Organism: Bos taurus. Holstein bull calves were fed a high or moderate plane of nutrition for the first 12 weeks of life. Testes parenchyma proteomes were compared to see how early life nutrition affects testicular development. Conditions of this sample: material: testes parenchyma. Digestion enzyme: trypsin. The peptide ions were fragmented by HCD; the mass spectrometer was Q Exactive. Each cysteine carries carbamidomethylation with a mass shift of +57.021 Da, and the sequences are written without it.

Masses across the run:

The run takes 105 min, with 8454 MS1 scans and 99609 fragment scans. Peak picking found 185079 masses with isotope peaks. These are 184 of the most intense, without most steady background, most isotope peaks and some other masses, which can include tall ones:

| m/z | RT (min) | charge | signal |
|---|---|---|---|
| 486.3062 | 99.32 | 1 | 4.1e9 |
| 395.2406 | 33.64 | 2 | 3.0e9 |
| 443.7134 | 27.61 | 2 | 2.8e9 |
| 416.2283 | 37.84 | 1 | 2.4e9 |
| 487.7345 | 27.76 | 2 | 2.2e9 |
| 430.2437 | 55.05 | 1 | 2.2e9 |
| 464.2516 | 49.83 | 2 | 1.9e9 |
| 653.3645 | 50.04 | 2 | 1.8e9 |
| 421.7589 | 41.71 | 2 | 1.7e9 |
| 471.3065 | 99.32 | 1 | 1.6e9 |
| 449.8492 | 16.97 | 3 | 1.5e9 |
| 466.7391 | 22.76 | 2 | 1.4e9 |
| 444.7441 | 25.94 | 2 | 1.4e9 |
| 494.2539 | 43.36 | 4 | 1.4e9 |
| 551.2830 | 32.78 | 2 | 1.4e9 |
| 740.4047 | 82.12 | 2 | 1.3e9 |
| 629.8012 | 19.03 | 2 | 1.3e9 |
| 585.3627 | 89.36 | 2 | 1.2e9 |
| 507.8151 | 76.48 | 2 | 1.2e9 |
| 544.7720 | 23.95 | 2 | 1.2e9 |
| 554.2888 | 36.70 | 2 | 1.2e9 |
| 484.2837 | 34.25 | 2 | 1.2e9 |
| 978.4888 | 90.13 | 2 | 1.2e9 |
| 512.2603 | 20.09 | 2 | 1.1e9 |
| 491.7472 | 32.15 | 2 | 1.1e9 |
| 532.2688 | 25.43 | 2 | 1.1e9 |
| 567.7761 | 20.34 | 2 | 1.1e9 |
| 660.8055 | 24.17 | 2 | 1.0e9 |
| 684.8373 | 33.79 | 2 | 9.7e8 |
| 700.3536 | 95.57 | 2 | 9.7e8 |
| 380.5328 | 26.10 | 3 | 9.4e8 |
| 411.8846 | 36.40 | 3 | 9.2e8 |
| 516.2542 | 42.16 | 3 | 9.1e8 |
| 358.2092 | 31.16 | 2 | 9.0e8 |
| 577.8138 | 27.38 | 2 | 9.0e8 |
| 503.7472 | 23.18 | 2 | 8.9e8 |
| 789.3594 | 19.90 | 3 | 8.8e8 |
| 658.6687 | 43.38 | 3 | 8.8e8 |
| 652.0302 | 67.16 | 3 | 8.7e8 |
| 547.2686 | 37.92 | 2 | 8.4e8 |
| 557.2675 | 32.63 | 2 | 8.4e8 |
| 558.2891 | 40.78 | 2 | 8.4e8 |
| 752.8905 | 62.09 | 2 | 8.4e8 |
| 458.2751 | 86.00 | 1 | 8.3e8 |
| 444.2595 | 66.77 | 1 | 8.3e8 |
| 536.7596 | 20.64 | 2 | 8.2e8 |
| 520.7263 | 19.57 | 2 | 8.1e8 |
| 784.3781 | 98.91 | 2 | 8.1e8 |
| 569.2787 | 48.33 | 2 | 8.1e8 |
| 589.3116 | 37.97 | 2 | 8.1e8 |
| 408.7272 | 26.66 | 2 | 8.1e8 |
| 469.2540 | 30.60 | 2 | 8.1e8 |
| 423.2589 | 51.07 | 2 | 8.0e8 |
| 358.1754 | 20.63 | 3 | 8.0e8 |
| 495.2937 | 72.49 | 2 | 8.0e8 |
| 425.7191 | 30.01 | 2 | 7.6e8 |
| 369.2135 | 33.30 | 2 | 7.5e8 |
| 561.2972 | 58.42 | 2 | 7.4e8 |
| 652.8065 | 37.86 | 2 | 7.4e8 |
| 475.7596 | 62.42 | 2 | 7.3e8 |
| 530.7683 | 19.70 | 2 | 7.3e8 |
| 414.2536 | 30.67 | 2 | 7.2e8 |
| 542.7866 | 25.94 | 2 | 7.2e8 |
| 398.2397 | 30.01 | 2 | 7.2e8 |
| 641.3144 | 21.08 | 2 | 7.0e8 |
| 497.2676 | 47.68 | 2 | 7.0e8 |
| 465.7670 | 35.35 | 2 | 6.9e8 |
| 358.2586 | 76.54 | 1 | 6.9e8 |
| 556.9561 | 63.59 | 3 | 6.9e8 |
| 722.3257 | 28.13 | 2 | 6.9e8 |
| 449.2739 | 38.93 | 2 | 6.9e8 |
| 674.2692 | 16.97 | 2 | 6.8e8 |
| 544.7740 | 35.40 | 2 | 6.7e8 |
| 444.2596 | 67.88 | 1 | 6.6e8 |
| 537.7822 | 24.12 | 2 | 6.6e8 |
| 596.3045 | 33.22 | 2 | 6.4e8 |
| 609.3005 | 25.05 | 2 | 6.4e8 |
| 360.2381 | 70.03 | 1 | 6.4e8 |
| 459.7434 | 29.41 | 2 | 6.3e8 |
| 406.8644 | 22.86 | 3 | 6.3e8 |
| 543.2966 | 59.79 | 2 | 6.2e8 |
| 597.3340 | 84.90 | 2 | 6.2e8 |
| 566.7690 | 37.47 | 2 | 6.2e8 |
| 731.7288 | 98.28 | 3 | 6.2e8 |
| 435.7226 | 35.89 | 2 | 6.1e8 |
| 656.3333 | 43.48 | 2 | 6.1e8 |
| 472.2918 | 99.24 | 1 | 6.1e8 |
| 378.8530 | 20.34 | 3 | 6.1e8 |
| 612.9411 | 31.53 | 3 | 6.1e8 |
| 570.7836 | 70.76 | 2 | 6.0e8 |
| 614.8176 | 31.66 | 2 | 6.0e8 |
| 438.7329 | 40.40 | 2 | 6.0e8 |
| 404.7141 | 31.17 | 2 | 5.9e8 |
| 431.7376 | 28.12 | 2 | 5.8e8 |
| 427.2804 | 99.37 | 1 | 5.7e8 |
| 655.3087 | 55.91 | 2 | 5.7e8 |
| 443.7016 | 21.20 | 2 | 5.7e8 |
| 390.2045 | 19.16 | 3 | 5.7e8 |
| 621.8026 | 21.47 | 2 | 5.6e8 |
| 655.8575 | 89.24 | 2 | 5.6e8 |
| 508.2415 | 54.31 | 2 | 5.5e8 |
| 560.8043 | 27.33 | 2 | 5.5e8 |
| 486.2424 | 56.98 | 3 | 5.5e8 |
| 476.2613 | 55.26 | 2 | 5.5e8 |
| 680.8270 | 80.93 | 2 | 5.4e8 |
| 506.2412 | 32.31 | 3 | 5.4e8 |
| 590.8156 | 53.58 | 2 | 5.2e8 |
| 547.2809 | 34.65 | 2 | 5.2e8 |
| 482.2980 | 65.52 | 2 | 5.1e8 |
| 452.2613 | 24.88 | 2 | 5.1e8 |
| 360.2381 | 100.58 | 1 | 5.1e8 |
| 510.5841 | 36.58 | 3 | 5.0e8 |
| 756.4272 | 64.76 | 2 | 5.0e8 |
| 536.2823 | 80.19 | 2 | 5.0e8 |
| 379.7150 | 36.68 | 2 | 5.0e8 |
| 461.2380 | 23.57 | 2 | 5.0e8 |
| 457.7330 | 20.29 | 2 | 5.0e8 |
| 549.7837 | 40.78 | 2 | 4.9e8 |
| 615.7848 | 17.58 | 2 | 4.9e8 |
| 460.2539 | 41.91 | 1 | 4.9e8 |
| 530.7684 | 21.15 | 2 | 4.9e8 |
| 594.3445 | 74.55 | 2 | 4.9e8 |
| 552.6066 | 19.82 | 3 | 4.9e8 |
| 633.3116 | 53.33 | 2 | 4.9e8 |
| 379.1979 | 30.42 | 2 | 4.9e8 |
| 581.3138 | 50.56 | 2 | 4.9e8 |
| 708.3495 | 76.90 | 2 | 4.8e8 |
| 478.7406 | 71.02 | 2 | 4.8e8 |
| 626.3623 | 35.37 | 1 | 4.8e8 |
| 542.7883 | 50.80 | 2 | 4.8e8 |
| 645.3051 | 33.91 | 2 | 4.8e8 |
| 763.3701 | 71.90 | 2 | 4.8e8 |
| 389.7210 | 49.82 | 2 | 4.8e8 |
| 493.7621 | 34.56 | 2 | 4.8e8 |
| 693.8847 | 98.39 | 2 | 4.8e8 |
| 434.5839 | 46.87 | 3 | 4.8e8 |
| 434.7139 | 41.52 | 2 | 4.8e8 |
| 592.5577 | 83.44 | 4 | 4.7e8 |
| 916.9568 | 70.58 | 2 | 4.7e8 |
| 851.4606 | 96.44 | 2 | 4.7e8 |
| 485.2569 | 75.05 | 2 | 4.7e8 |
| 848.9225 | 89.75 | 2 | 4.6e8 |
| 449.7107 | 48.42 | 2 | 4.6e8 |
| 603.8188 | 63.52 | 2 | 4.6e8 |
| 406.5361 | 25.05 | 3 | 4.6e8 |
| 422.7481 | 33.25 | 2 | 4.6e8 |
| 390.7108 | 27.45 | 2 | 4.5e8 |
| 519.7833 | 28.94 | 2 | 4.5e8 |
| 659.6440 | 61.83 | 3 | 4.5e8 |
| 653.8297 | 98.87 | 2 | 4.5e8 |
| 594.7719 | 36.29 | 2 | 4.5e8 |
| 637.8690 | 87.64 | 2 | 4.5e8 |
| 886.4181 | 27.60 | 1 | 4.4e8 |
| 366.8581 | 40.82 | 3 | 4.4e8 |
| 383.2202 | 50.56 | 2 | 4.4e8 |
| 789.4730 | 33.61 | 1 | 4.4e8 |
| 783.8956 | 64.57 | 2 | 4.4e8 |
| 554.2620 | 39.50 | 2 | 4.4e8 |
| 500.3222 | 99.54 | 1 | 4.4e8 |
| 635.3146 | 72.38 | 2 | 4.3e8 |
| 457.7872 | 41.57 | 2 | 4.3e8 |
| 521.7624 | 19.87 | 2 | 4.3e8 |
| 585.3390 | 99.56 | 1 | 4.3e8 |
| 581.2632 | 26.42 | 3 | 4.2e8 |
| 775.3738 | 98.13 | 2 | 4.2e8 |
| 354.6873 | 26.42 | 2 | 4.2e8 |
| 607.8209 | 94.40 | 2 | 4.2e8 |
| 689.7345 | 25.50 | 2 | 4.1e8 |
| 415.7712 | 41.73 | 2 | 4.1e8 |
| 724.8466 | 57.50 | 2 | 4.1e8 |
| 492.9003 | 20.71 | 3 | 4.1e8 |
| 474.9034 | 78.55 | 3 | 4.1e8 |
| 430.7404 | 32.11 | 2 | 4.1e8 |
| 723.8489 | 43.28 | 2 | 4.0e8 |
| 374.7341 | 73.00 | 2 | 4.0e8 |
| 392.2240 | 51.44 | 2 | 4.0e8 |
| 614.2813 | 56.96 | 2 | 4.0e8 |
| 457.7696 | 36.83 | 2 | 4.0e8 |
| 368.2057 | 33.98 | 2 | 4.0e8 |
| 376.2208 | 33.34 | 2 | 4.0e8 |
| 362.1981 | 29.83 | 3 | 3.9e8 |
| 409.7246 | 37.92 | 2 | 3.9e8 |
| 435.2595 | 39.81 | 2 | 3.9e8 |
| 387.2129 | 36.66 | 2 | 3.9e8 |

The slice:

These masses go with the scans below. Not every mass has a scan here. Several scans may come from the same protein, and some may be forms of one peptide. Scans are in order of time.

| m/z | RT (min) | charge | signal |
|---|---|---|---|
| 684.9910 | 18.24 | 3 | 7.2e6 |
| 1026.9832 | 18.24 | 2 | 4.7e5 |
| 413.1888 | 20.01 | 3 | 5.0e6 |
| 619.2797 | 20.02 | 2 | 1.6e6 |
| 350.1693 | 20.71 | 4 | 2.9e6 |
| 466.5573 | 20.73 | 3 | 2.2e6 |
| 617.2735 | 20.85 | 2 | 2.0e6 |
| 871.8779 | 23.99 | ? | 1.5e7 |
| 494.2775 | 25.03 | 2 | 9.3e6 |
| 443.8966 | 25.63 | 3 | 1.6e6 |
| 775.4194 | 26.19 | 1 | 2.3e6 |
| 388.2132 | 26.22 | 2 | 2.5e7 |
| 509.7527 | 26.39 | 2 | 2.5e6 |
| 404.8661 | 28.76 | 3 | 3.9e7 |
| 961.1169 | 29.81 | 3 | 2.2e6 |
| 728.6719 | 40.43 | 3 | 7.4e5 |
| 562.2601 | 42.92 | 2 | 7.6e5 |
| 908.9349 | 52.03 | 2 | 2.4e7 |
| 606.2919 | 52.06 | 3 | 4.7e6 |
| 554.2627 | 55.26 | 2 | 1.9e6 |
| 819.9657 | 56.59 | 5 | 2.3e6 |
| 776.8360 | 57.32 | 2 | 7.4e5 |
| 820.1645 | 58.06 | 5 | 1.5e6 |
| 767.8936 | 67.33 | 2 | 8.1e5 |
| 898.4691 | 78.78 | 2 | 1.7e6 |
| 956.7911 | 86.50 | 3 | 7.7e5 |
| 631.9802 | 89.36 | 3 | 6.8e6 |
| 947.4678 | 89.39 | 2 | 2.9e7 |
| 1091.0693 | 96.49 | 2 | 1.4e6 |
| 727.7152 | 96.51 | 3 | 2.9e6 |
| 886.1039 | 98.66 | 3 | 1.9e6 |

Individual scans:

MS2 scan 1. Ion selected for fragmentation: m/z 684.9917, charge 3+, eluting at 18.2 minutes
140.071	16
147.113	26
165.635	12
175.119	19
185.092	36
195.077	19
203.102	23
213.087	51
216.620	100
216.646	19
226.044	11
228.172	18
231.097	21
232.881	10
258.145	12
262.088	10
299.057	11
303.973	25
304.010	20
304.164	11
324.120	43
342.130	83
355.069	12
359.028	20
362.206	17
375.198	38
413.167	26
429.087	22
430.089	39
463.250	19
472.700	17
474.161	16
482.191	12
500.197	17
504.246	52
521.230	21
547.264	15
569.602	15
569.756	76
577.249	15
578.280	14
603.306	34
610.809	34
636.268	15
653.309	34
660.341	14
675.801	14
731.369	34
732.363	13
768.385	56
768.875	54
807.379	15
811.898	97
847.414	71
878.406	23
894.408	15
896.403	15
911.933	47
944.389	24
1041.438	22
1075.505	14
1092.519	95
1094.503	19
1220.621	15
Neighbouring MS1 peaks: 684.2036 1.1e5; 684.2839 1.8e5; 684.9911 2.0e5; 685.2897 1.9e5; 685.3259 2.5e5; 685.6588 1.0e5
Peak labels: y1 +K = 147.113 | y3 +SQ = 362.206 | y4 +T = 463.250 | y5 +D = 578.280 | y7 +TQ = 807.379 | y8 +S = 894.408 | y10 +PT = 1092.519 | y11 +K = 1220.621 | y11++ = 610.809 | y12++ +V = 660.341 | y14++ +SE = 768.385 | y15++ +S = 811.898 | y16++ +A = 847.414 | y17++ +E = 911.933 | b2 +ET = 231.097 | y2-NH3 = 258.145 | y10-NH3 = 1075.505 | b2-H2O = 213.087 | b3-H2O = 342.130 | b4-H2O = 413.167 | b5-H2O = 500.197 | b10-NH3++ = 521.230 | a2 = 203.102 | VK internal = 228.172
What it could be:
1) ETEASSEVKPTSTQDTSQK: near certain, 99%
Likely interfering peptide: ESM[Oxidation]QM[Oxidation]QVEAER, charge 2, m/z 685.29; its peaks: y1 = 175.119 | y2 = 304.164 | y3 = 375.198 | y5 = 603.306 | y6 = 731.369 | y7 = 878.406

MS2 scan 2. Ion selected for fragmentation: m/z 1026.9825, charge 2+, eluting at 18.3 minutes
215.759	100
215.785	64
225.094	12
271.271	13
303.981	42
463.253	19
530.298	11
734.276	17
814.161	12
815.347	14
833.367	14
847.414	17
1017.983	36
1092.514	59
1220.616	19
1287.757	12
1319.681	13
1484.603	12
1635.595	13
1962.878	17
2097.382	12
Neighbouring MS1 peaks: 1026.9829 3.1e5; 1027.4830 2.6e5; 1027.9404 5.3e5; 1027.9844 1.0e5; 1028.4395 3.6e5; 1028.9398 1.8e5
The same neutral mass as scan 1, in a different charge state and at about the same time. Shared peaks include that scan's y4, y10, y11 and y16++.
Peak labels: y4 = 463.253 | y10 = 1092.514 | y11 +K = 1220.616 | y12 +V = 1319.681 | y16++ = 847.414 | b7 = 734.276 | b8 +V = 833.367 | b8-H2O = 815.347 | precursor-H2O++ = 1017.983
What it could be:
1) ETEASSEVKPTSTQDTSQK: very likely, 90%

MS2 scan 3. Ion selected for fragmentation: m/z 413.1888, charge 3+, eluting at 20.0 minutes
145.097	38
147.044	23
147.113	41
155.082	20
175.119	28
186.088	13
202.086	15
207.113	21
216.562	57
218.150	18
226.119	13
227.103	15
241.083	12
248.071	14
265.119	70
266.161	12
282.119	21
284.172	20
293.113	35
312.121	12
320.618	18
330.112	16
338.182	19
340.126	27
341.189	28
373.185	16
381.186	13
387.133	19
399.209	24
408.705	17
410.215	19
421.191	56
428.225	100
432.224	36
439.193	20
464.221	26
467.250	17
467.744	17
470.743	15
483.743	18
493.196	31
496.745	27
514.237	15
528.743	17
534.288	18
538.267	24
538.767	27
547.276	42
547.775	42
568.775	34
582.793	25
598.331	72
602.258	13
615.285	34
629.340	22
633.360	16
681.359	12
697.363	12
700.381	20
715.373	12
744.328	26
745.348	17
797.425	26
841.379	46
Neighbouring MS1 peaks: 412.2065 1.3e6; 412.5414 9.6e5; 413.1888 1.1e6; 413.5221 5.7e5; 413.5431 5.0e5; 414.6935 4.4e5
Peak labels: y1 +K = 147.113 | y2 +H = 284.172 | y4 +SG = 428.225 | y6 +GL = 598.331 | y7++ +M[Oxidation] = 373.185 | y8++ +A = 408.705 | b2 +YE = 293.113 | b4 +EA = 493.196 | y2-H2O = 266.161 | y4-H2O = 410.215 | y7-CH4SO++ = 341.189 | y9-H2O++ = 464.221 | y10-H2O++ = 528.743 | a2 = 265.119 | SGH internal = 282.119
What it could be:
1) YEEAM[Oxidation]GLSGHK: near certain, 99%
Likely interfering peptide: FSCPETDSHR, charge 3, m/z 412.51; its peaks: y1 = 175.119 | y3 = 399.209 | y4 = 514.237 | y5 = 615.285 | y6 = 744.328 | y7 = 841.379

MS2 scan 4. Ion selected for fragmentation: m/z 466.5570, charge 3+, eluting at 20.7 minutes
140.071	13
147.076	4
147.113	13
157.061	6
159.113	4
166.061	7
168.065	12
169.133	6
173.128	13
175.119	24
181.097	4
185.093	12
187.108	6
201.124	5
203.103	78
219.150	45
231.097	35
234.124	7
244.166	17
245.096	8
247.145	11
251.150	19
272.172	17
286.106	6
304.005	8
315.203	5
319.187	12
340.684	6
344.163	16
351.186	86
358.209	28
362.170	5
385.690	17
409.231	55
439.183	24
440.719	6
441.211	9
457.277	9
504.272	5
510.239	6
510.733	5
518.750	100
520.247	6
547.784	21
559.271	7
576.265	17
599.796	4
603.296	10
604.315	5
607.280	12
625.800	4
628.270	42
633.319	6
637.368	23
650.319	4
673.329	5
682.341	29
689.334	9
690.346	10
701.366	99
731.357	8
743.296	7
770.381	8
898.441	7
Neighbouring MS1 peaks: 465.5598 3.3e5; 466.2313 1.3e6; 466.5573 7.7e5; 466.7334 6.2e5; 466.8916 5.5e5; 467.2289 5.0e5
Peak labels: y1 +R = 175.119 | y3 +PH = 409.231 | y5++ +RD = 340.684 | y9++ = 518.750 | y10++ +D = 576.265 | y11++ +V = 625.800 | b2 +FV = 247.145 | b3 +D = 362.170 | y9-NH3++ = 510.239 | b3-H2O = 344.163 | b4-H2O = 441.211 | a2 = 219.150 | PGSDRD internal = 628.270
What it could be:
1) FVDPGSDRDPHR: near certain, 99%

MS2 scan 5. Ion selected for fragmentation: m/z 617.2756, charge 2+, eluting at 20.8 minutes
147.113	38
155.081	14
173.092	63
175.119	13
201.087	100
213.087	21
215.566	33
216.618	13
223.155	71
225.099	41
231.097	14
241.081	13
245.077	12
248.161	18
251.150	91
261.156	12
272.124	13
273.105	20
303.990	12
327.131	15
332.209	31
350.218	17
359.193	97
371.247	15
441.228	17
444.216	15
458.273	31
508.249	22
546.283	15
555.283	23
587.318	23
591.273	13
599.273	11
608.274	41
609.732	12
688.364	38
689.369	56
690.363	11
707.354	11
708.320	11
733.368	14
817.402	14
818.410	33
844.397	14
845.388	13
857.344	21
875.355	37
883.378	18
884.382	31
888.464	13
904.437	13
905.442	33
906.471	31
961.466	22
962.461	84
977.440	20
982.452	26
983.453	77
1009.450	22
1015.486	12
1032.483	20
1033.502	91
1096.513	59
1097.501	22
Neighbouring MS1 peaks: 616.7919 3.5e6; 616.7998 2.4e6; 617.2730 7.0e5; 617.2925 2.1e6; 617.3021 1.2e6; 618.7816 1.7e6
Peak labels: y1 +K = 147.113 | y3 +PD = 359.193 | y6 +YAD = 708.320 | y9 +SVD = 1009.450 | b2 +HS = 225.099 | b8 = 875.355 | b8-H2O = 857.344 | precursor-H2O++ = 608.274
What it could be:
1) HSSVDYADPDK: very likely, 90%
Likely interfering peptide: HLVYESDQNK, charge 2, m/z 616.80; its peaks: b2 = 251.150 | y2 = 261.156 | b3 = 350.218 | y5 = 591.273 | y7 = 883.378 | y8 = 982.452

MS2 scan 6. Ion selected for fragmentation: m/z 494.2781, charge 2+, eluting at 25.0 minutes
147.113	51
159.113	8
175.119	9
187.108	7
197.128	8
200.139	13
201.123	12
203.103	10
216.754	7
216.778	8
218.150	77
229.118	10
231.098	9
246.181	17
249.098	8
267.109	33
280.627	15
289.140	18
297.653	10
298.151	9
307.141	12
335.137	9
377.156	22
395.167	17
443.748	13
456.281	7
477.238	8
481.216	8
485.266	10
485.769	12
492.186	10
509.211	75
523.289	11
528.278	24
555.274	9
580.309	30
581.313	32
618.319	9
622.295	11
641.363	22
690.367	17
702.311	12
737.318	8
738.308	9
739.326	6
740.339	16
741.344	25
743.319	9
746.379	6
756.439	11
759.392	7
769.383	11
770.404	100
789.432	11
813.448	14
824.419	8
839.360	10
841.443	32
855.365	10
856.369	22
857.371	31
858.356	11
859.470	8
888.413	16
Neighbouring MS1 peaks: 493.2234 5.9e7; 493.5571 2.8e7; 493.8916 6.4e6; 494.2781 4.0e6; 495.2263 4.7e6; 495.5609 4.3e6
Peak labels: y1 +K = 147.113 | y2 +A = 218.150 | b4 = 528.278 | b5 +L = 641.363 | b6 +E = 770.404 | b7 +A = 841.443 | y2-H2O = 200.139 | y2-NH3 = 201.123 | b7-NH3 = 824.419 | a7 = 813.448 | precursor-NH3++ = 485.769
What it could be:
1) RLEELEAK: likely, 65%
Likely interfering peptide: HEQNIDCGGGYVK, charge 3, m/z 492.89; its peaks: y2 = 246.181 | b2 = 267.109 | b3 = 395.167 | b4 = 509.211 | y5 = 523.289 | y6 = 580.309 | b5 = 622.295 | b6 = 737.318 | y7 = 740.339 | y8 = 855.365

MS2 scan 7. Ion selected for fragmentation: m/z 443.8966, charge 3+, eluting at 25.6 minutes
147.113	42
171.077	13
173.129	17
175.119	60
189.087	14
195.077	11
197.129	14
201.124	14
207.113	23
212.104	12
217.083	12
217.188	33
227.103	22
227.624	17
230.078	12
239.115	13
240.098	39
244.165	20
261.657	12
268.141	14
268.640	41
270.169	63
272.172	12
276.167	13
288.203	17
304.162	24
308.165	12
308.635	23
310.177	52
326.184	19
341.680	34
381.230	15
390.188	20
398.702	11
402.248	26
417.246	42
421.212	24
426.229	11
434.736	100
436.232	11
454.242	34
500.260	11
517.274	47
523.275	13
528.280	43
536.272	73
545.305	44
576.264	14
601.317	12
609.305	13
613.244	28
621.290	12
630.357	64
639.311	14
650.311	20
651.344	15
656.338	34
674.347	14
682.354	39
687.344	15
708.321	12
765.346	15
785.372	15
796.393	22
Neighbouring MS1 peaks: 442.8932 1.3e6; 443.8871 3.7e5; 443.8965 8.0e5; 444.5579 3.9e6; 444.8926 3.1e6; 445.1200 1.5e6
Peak labels: y1 +R = 175.119 | y2 +E = 304.162 | y3 +L = 417.246 | y4 +Q = 545.305 | y5 +E = 674.347 | b4 = 528.280 | b5 +Q = 656.338 | b2-H2O = 268.141 | b3-H2O = 381.230 | b5-NH3 = 639.311
What it could be:
1) ERLEQEQLER: very likely, 90%

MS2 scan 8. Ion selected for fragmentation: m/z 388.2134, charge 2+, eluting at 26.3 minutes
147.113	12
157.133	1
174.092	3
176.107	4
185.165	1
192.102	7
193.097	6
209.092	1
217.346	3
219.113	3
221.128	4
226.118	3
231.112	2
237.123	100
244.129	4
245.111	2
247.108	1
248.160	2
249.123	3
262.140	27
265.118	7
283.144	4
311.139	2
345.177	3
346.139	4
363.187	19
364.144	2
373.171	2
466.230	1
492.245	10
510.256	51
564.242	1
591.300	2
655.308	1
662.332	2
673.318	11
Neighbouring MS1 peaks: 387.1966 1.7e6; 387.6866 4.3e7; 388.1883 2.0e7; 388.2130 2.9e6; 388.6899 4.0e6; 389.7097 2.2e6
Peak labels: y1 +K = 147.113 | y2 +T = 248.160 | y3 +D = 363.187 | y5 +DL = 591.300 | y6 +A = 662.332 | y3-H2O = 345.177 | b5-H2O = 510.256 | a2 = 157.133
What it could be:
1) LADLDTK: very likely, 85%
2) LDLADTK: long shot, 5%
More than one sequence is compatible with the scan.

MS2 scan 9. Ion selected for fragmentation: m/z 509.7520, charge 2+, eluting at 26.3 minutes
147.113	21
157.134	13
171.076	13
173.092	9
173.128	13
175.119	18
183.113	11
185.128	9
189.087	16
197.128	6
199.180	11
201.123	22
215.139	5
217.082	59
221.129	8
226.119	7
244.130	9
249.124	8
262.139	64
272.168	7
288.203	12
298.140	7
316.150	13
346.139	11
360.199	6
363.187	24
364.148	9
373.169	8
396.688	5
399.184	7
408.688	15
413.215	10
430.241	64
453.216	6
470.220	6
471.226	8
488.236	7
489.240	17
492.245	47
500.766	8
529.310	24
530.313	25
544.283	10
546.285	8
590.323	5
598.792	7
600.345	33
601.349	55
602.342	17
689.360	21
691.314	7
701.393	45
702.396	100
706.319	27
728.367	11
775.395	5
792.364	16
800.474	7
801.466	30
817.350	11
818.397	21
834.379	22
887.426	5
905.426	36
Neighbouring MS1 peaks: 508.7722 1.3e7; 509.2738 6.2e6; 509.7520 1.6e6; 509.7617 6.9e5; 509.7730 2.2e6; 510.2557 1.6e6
Peak labels: y1 +R = 175.119 | y2 +L = 288.203 | y4 +EE = 546.285 | y5 +C = 706.319 | y6 +Q = 834.379 | y7 +A = 905.426 | y7++ = 453.216 | b2 +LA = 185.128 | y6-NH3 = 817.350 | y6-H2O++ = 408.688 | a2 = 157.134
What it could be:
1) LAQCEELR: near certain, 99%
Likely interfering peptide: TDVTAVPASR, charge 2, m/z 508.77; its peaks: b2 = 217.082 | b3 = 316.150 | y4 = 430.241 | b5 = 488.236 | y5 = 529.310 | y6 = 600.345 | y7 = 701.393

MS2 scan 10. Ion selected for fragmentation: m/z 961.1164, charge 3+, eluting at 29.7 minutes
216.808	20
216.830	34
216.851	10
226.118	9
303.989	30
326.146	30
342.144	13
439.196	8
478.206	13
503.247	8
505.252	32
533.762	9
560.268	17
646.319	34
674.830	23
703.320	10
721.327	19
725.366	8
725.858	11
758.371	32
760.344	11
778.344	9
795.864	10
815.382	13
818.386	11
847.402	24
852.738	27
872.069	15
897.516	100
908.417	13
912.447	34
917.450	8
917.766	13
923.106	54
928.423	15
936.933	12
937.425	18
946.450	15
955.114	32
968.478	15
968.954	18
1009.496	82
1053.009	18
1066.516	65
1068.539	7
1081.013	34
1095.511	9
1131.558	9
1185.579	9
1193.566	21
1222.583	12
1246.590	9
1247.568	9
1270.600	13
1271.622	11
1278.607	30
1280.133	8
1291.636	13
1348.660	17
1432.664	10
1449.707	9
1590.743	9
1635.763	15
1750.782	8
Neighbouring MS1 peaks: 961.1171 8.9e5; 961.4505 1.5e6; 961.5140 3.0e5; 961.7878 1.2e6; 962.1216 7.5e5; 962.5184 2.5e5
Peak labels: no assignments
What it could be: no confident match

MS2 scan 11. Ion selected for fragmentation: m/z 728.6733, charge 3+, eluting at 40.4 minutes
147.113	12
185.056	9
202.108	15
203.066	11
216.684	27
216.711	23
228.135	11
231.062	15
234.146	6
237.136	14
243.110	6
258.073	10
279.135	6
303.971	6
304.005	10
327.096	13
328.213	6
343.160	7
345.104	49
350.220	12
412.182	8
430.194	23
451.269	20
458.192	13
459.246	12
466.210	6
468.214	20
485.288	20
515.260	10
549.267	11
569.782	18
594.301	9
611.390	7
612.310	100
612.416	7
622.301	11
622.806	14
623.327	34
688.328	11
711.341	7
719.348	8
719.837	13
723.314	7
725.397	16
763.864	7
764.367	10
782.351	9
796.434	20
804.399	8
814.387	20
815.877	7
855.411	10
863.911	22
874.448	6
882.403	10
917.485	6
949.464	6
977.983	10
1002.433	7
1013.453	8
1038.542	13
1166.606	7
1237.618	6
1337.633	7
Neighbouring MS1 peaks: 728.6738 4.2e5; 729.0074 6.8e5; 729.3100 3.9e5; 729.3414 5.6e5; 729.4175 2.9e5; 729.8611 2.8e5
Peak labels: y1 +K = 147.113 | y2 +S = 234.146 | y5 +SGH = 515.260 | y6 +P = 612.310 | y7 +L = 725.397 | y8 +A = 796.434 | y10 +NQ = 1038.542 | y11 +Q = 1166.606 | y12 +A = 1237.618 | y14++ +CE = 763.864 | y15++ +T = 814.387 | y16++ +V = 863.911 | b2 +DD = 231.062 | b4 +GG = 345.104 | b5 +I = 458.192 | y6-H2O = 594.301 | y16-NH3++ = 855.411 | b4-H2O = 327.096 | a2 = 203.066 | a5 = 430.194 | GGI internal = 228.135 | QN internal = 243.110 | DGGI internal = 343.160 | PSGHS internal = 466.210 | y14++ 13C = 764.367
What it could be:
1) DDGGIVTCEAQNQALPSGHSK: near certain, 99%

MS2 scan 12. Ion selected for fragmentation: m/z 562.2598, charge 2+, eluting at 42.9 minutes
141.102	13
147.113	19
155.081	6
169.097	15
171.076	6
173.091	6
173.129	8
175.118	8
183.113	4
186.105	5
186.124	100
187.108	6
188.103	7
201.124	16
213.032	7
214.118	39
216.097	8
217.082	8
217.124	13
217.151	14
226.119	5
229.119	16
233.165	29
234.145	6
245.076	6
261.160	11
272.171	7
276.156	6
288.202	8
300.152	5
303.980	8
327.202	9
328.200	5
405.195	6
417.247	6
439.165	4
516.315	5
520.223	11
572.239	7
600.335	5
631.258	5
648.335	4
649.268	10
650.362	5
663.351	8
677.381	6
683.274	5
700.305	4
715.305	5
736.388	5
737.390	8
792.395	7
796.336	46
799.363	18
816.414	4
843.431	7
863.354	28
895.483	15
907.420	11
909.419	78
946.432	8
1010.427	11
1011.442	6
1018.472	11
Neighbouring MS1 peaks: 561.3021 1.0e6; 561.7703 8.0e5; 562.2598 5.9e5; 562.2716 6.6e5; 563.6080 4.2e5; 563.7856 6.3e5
Peak labels: y1 +K = 147.113 | y4 +M[Oxidation]YD = 572.239 | y6 +YQ = 863.354 | y7 +F = 1010.427 | b2 +IF = 261.160 | y5-NH3 = 683.274 | y6-CH4SO = 799.363 | y7-CH4SO = 946.432 | a2 = 233.165
What it could be:
1) IFYQM[Oxidation]YDK: very likely, 90%

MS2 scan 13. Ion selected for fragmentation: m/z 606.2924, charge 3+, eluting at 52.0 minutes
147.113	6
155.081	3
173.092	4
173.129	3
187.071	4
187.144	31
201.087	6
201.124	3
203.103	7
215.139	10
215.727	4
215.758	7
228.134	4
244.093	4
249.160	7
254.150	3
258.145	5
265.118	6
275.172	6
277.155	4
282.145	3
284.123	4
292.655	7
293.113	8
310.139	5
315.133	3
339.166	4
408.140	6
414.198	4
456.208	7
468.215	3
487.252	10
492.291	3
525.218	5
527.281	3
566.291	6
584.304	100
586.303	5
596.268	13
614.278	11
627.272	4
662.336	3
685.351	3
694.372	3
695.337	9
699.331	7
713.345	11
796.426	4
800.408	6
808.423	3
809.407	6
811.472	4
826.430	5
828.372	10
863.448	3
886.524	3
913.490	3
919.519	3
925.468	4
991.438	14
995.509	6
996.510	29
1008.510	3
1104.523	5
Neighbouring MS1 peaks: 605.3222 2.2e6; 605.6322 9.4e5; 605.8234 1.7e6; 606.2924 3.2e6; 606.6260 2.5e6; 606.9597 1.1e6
Peak labels: y1 +K = 147.113 | y2 +Q = 275.172 | y4 +PD = 487.252 | y5 +P = 584.304 | y5++ = 292.655 | y6 +D = 699.331 | y7 +E = 828.372 | y8 +Y = 991.438 | y9 +L = 1104.523 | b2 +EA = 201.087 | b7 = 614.278 | b8 +V = 713.345 | b9 +L = 826.430 | y2-NH3 = 258.145 | y5-H2O = 566.291 | b3-H2O = 282.145 | b4-H2O = 339.166 | b7-H2O = 596.268 | b8-H2O = 695.337 | b9-H2O = 808.423 | a2 = 173.092 | a8 = 685.351 | GE internal = 187.071 | AVG internal = 228.134 | DQ internal = 244.093 | LY-CO internal = 249.160 | YE-CO internal = 265.118 | LY internal = 277.155 | YE internal = 293.113 | DPP internal = 310.139 | GEGA internal = 315.133 | YED internal = 408.140
What it could be:
1) EAVGEGAVLYEDPPDQK: near certain, 99%

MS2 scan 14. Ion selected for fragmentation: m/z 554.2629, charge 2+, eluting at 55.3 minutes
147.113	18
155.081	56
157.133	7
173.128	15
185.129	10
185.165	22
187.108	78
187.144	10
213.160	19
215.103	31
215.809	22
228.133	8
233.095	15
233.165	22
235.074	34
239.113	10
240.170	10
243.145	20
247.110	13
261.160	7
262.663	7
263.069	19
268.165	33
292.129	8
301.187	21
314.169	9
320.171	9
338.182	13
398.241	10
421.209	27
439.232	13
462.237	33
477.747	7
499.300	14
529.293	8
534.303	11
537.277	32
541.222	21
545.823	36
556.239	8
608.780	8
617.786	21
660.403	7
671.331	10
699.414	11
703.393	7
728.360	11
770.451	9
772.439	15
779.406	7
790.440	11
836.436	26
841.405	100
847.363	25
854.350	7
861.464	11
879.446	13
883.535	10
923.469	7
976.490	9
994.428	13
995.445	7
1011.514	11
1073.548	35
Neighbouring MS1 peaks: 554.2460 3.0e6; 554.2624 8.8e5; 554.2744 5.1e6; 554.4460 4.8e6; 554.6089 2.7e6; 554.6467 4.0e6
Against scan 12, the neutral mass is about 15.99 Da lighter. Recurring here: scan 12's b2 and y1. Shifted by that mass: that scan's y4 to 556.239, y6 to 847.363, y7 to 994.428.
Peak labels: y1 +K = 147.113 | y4 +MYD = 556.239 | y6 +YQ = 847.363 | y7 +F = 994.428 | b2 +IF = 261.160 | b2-H2O = 243.145 | a2 = 233.165
What it could be:
1) IFYQMYDK: very likely, 90%
Likely interfering peptide: QPIASLPGVAR, charge 2, m/z 554.83; its peaks: y5 = 499.300 | y7 = 699.414 | y8 = 770.451 | y9 = 883.535

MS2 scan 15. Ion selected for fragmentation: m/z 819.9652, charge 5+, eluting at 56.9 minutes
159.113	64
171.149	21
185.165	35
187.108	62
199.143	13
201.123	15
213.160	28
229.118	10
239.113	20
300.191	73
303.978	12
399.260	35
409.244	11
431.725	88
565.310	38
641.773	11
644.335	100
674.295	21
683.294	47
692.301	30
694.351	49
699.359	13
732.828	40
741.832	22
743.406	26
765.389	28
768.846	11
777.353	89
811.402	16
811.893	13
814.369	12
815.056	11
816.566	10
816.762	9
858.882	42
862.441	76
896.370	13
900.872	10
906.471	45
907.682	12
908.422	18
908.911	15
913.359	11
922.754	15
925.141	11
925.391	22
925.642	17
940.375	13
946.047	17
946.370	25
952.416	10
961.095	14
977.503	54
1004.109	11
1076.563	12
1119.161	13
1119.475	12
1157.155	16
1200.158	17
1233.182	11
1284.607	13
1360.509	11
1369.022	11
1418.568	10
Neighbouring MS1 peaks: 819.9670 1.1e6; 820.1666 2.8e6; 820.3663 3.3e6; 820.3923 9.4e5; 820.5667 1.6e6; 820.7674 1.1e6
Peak labels: y4 = 565.310 | y5 +E = 694.351 | y6 +A = 765.389 | y7 +P = 862.441 | y7++ = 431.725 | y26+++ = 922.754 | y27+++ +D = 961.095 | y28+++ +E = 1004.109 | y32+++ = 1157.155 | y33+++ +E = 1200.158 | y34+++ +V = 1233.182 | b2 +SV = 187.108 | b3 +I = 300.191 | b4 +V = 399.260 | b20-NH3++ = 1119.475 | a2 = 159.113 | precursor-NH3^5 = 816.566 | precursor-NH3^5 13C = 816.762
What it could be:
1) SVIVVEDDNDEDGDDLLHHHHGSHAGSSSGDPAEYNLR: very likely, 90%
Likely interfering peptide: THIQDNHDGTYTVAYVPDVTGR, charge 3, m/z 820.39; its peaks: b2 = 239.113 | y6 = 644.335 | y7 = 743.406 | y8 = 906.471 | y9 = 977.503

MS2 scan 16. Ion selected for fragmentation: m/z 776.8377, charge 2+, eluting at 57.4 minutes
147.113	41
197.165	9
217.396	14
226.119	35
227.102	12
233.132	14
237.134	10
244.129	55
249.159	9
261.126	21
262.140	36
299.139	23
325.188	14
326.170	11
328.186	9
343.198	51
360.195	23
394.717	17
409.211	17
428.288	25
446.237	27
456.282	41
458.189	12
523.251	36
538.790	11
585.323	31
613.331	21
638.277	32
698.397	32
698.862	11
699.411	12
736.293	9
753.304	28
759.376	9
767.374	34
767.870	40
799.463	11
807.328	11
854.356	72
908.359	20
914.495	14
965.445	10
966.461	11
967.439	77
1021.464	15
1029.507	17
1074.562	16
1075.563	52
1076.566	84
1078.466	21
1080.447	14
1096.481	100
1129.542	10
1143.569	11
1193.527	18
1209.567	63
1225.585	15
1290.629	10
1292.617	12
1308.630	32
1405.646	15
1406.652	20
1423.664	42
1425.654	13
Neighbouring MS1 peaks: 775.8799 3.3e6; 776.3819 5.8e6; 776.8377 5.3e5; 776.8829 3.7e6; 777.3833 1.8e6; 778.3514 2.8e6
Peak labels: y6 = 736.293 | y7 +A = 807.328 | y9 +LT = 1021.464 | a3 = 244.129
What it could be:
1) EAAEMLTADMDAER: toss-up, 45%

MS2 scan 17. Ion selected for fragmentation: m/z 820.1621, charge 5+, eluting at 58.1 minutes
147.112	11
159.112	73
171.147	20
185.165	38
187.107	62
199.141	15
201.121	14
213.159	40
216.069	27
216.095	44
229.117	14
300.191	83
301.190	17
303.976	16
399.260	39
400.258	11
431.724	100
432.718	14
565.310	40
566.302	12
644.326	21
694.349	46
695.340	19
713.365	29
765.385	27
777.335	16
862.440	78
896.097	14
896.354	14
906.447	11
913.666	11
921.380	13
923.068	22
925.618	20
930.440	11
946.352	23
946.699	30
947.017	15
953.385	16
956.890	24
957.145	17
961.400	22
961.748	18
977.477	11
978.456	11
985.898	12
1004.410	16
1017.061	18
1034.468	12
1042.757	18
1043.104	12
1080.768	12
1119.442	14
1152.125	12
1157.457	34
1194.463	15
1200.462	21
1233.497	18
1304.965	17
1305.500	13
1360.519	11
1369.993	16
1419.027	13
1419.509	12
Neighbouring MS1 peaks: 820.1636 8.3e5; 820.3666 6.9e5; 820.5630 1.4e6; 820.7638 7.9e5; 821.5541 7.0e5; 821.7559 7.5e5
Peak labels: y4 = 565.310 | y5 +E = 694.349 | y6 +A = 765.385 | y7 +P = 862.440 | y7++ = 431.724 | y8 +D = 977.477 | y32+++ = 1157.457 | y34+++ +VE = 1233.497 | b2 +SV = 187.107 | b3 +I = 300.191 | b4 +V = 399.260 | a2 = 159.112 | VI-CO internal = 185.165 | VE-CO internal = 201.121 | VI internal = 213.159 | AGS internal = 216.095 | VE internal = 229.117
What it could be:
1) SVIVVEDDN[Deamidated]DEDGDDLLHHHHGSHAGSSSGDPAEYNLR: long shot, 35%
2) SVIVVEDDNDEDGDDLLHHHHGSHAGSSSGDPAEYNLR picked at isotope +1: long shot, 5%
Deamidation and a 13C precursor both add about 1 Da.

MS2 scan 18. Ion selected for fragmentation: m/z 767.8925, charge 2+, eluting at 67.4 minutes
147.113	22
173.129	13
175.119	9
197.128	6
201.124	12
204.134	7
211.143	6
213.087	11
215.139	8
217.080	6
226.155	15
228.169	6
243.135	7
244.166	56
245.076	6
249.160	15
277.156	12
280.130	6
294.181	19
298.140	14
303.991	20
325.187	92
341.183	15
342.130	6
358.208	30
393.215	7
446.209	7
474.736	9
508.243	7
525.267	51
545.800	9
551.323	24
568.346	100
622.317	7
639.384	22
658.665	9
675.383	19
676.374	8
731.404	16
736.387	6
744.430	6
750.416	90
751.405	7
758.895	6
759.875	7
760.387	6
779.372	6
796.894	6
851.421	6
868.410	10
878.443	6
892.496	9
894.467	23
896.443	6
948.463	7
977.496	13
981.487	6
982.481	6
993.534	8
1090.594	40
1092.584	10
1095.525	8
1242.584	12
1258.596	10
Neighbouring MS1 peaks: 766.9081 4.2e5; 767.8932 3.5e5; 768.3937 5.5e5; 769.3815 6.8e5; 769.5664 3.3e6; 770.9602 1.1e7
Peak labels: y1 +R = 175.119 | y7 = 731.404 | y8 +Y = 894.467 | y9 +V = 993.534 | y10 +P = 1090.594 | y10++ = 545.800 | b2 +VT = 201.124 | b3-H2O = 298.140 | a2 = 173.129 | precursor-H2O++ = 758.895
What it could be:
1) VTDEPVYGASILDR: very likely, 90%

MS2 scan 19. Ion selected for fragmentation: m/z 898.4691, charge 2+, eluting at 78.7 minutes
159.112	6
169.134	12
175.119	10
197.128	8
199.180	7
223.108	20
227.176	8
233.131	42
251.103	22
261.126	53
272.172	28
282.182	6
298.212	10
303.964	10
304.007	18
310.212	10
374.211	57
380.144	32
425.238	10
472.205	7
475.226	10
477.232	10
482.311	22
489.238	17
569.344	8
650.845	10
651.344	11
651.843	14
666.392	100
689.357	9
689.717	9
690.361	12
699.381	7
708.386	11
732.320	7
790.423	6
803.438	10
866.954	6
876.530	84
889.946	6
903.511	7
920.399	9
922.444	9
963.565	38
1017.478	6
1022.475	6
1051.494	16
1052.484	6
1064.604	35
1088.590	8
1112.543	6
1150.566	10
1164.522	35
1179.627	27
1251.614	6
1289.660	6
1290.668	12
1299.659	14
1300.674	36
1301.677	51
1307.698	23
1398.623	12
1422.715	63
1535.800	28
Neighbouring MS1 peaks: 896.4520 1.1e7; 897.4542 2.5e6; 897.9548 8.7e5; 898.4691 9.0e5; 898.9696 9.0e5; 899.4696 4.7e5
Peak labels: y1 +R = 175.119 | y2 +P = 272.172 | y4 +PL = 482.311 | y5 +S = 569.344 | y6 +P = 666.392 | y8 +PL = 876.530 | y9 +S = 963.565 | y10 +T = 1064.604 | y11 +D = 1179.627 | y12 +Q = 1307.698 | y13 +D = 1422.715 | y14 +L = 1535.800 | b2 +M[Oxidation]L = 261.126 | b3 +L = 374.211 | b4 +D = 489.238 | b6 +QD = 732.320 | b8 +TS = 920.399 | y12-H2O = 1289.660 | y12-NH3 = 1290.668 | b2-CH4SO = 197.128 | b3-CH4SO = 310.212 | b4-CH4SO = 425.238 | b10-H2O = 1112.543 | a2 = 233.131 | precursor-NH3++ = 889.946 | LL-CO internal = 199.180 | LL internal = 227.176 | LDQD internal = 472.205
What it could be:
1) M[Oxidation]LLDQDTSPLPSPLPR: near certain, 99%

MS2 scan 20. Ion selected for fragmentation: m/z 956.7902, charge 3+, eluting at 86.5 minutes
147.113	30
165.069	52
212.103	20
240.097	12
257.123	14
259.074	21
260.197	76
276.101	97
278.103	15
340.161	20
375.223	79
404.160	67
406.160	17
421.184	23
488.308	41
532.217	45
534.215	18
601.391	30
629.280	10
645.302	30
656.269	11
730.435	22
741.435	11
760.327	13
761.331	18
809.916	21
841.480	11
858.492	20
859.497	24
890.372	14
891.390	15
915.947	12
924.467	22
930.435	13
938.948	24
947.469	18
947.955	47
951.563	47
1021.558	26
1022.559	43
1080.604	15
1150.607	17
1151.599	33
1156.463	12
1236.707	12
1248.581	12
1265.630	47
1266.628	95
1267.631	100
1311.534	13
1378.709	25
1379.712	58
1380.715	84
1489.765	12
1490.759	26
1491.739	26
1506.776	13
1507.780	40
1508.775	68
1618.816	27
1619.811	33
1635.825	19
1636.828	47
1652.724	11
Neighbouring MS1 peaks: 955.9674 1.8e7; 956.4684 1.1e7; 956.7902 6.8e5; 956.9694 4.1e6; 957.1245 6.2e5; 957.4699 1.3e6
Peak labels: y1 +K = 147.113 | y2 +I = 260.197 | y3 +D = 375.223 | y4 +L = 488.308 | y5 +L = 601.391 | y6 +E = 730.435 | y7 +Q = 858.492 | y8 +Y = 1021.558 | y9 +E = 1150.607 | y10 +D = 1265.630 | y11 +L = 1378.709 | y12 +Q = 1506.776 | y15++ +MQQ = 947.469 | y15-NH3++ = 938.948
What it could be:
1) EMAEMRARMQQQLDEYQELLDIK: very likely, 90%

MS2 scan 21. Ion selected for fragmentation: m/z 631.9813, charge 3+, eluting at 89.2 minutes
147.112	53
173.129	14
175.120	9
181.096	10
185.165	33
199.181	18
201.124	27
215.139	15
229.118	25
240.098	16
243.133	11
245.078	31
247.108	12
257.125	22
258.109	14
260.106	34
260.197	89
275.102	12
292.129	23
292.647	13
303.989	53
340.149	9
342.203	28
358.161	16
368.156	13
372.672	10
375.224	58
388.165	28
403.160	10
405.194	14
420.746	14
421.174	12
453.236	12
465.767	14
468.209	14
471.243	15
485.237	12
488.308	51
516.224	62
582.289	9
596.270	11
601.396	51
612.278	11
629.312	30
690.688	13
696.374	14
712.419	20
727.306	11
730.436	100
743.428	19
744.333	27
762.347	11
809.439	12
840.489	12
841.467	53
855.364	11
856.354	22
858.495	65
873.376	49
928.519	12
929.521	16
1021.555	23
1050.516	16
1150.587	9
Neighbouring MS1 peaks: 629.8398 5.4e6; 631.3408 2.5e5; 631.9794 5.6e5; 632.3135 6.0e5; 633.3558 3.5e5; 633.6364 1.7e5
Against scan 20, this peptide measures about 974.43 Da lighter. Shared peaks include scan 20's y1, y2, y3, y4, y5, y6, y7 and y8.
Peak labels: y1 +K = 147.112 | y2 +I = 260.197 | y3 +D = 375.224 | y4 +L = 488.308 | y5 +L = 601.396 | y6 +E = 730.436 | y7 +Q = 858.495 | y8 +Y = 1021.555 | b2 +MQ = 260.106 | b3 +Q = 388.165 | b4 +Q = 516.224 | b5 +L = 629.312 | b6 +D = 744.333 | b7 +E = 873.376 | y6-H2O = 712.419 | y7-H2O = 840.489 | y7-NH3 = 841.467 | y7-H2O++ = 420.746 | b5-NH3 = 612.278 | b6-NH3 = 727.306 | b7-H2O = 855.364 | b7-NH3 = 856.354 | LD-CO internal = 201.124 | EL-CO internal = 215.139 | LD internal = 229.118 | QE-H2O internal = 240.098 | EL internal = 243.133 | DE internal = 245.078 | QQ internal = 257.125 | QE internal = 258.109 | YQ internal = 292.129 | LDE-H2O internal = 340.149 | LLD internal = 342.203 | LDE internal = 358.161 | EYQ-H2O internal = 403.160 | EYQ internal = 421.174 | ELLD internal = 471.243 | QQLD internal = 485.237
What it could be:
1) MQQQLDEYQELLDIK: near certain, 99%

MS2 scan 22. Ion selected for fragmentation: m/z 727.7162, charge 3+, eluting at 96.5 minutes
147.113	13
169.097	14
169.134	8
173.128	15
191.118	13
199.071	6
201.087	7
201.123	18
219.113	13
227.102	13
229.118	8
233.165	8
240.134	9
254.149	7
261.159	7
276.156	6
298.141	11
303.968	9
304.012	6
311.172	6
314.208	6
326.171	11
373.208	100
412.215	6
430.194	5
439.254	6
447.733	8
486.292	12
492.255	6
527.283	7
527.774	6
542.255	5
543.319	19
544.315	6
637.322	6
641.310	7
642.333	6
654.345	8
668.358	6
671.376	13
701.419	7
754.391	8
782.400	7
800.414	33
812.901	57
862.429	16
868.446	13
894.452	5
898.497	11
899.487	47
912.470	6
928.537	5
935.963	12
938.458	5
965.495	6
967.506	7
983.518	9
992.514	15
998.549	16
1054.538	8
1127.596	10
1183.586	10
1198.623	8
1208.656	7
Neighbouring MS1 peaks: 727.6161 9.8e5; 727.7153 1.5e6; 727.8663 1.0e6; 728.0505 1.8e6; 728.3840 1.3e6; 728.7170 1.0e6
Peak labels: y1 +K = 147.113 | y2 +E = 276.156 | y3 +P = 373.208 | y4 +L = 486.292 | y5 +G = 543.319 | y6 +Q = 671.376 | y7 +E = 800.414 | y8 +V = 899.487 | y9 +V = 998.549 | y10 +E = 1127.596 | y11 +A = 1198.623 | b6 = 641.310 | b7 +L = 754.391 | b9 +SA = 912.470 | b10 +A = 983.518 | b11 +A = 1054.538 | b12 +E = 1183.586 | y6-NH3 = 654.345 | y7-H2O = 782.400 | b2-H2O = 169.097 | b3-H2O = 298.141 | b9-H2O = 894.452 | b10-H2O = 965.495 | LS-CO internal = 173.128 | AE internal = 201.087 | LS internal = 201.123 | EP internal = 227.102 | VE internal = 229.118 | EPV internal = 326.171 | PVEL internal = 439.254
What it could be:
1) VSEPVELSAAAEVVEQGLPEK: near certain, 99%

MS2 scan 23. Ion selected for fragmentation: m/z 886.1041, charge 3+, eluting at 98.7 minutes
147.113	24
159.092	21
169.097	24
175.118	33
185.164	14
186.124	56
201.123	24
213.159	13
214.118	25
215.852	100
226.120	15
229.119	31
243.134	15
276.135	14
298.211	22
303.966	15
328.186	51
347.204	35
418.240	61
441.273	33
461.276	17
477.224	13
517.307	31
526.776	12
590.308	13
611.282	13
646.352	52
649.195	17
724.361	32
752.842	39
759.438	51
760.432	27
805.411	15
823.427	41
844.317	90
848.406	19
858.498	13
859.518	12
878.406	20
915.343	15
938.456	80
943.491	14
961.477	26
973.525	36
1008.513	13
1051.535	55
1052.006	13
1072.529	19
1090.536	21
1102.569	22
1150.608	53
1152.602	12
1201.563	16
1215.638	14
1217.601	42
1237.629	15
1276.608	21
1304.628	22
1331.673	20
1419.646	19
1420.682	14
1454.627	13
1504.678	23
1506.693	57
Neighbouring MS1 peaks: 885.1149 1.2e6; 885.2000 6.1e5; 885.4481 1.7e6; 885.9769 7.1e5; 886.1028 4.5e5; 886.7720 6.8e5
Peak labels: y1 +R = 175.118 | y3 +TA = 347.204 | y4 +A = 418.240 | y5 +V = 517.307 | y6 +E = 646.352 | y7 +L = 759.438 | y8 +V = 858.498 | y9 +D = 973.525 | y10 +E = 1102.569 | y11 +D = 1217.601 | y12 +S = 1304.628 | y13 +D = 1419.646 | y14 +S = 1506.693 | y20++ = 1052.006 | b6 = 611.282 | b7 +L = 724.361 | b8 +V = 823.427 | b9 +D = 938.456 | b10 +L = 1051.535 | b11 +V = 1150.608 | b12 +S = 1237.629 | b8-H2O = 805.411 | LV-CO internal = 185.164 | LD-CO internal = 201.123 | LV internal = 213.159 | LD internal = 229.119 | LE internal = 243.134 | LVD internal = 328.186 | LVDL internal = 441.273
What it could be:
1) HTLDSGLVDLVSDSDEDVLEVATAR: near certain, 99%

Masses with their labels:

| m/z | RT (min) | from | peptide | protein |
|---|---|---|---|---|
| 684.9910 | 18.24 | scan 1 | ETEASSEVKPTSTQDTSQK | CFI |
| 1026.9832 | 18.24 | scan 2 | ETEASSEVKPTSTQDTSQK | CFI |
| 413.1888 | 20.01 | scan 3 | YEEAM[Oxidation]GLSGHK | NFATC2IP |
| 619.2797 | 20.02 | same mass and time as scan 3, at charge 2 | YEEAM[Oxidation]GLSGHK | NFATC2IP |
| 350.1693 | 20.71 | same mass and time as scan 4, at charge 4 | FVDPGSDRDPHR | CAV2 |
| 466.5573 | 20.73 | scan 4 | FVDPGSDRDPHR | CAV2 |
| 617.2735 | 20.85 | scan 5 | HSSVDYADPDK | CAV2 |
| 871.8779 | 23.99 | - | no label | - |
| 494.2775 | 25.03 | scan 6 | RLEELEAK (uncertain) | EIF5B, if the peptide is right |
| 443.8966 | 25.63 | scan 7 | ERLEQEQLER | - |
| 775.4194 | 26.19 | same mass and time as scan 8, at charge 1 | LADLDTK | CFI |
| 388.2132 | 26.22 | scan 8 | LADLDTK | CFI |
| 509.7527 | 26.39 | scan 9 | LAQCEELR | EIF5B |
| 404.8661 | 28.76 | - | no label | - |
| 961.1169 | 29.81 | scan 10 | no label | - |
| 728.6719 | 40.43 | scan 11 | DDGGIVTCEAQNQALPSGHSK | CADM4 |
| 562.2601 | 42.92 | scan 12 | IFYQM[Oxidation]YDK | IARS2 |
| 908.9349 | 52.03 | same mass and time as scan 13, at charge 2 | EAVGEGAVLYEDPPDQK | APEX1 |
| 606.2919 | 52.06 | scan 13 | EAVGEGAVLYEDPPDQK | APEX1 |
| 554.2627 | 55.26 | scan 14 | IFYQMYDK | IARS2 |
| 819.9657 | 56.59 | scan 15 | SVIVVEDDNDEDGDDLLHHHHGSHAGSSSGDPAEYNLR | LMNA |
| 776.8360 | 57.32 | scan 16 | EAAEMLTADMDAER (only a guess) | CFI, if the peptide is right |
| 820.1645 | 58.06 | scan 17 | SVIVVEDDN[Deamidated]DEDGDDLLHHHHGSHAGSSSGDPAEYNLR (only a guess) | LMNA, if the peptide is right |
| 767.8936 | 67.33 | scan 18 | VTDEPVYGASILDR | AKAP13 |
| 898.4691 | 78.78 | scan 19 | M[Oxidation]LLDQDTSPLPSPLPR | NFATC2IP |
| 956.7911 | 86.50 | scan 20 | EMAEMRARMQQQLDEYQELLDIK | LMNA |
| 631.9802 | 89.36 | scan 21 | MQQQLDEYQELLDIK | LMNA |
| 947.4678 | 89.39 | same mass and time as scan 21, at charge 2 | MQQQLDEYQELLDIK | LMNA |
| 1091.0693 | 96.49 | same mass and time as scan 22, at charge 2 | VSEPVELSAAAEVVEQGLPEK | EIF5B |
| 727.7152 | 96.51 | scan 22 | VSEPVELSAAAEVVEQGLPEK | EIF5B |
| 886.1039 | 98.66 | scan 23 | HTLDSGLVDLVSDSDEDVLEVATAR | NFATC2IP |

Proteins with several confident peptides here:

- Scans 1, 2 and 8: 2 peptides of Complement factor I (CFI, A0A3Q1MIF4). These scans cover residues 47-65 and 170-176 of its 618 residues. Scan 16 may belong here too.
- Scans 3, 19 and 23: 3 peptides of NFATC2-interacting protein (NFATC2IP, F6QF17). These scans cover residues 40-64, 189-204 and 376-386 of its 424 residues.
- Scans 4 and 5: 2 peptides of Caveolin-2 (CAV2, Q66WT7). These scans cover residues 22-44 of its 162 residues.
- Scans 9 and 22: 2 peptides of Eukaryotic translation initiation factor 5B (EIF5B, F1N6Y7). These scans cover residues 463-483 and 849-856 of its 1223 residues. Scan 6 may belong here too.
- Scans 15, 20 and 21: 3 peptides of Prelamin-A/C (LMNA, A0AAA9SIS5). These scans cover residues 344-366 and 546-583 of its 716 residues. Scan 17 may belong here too.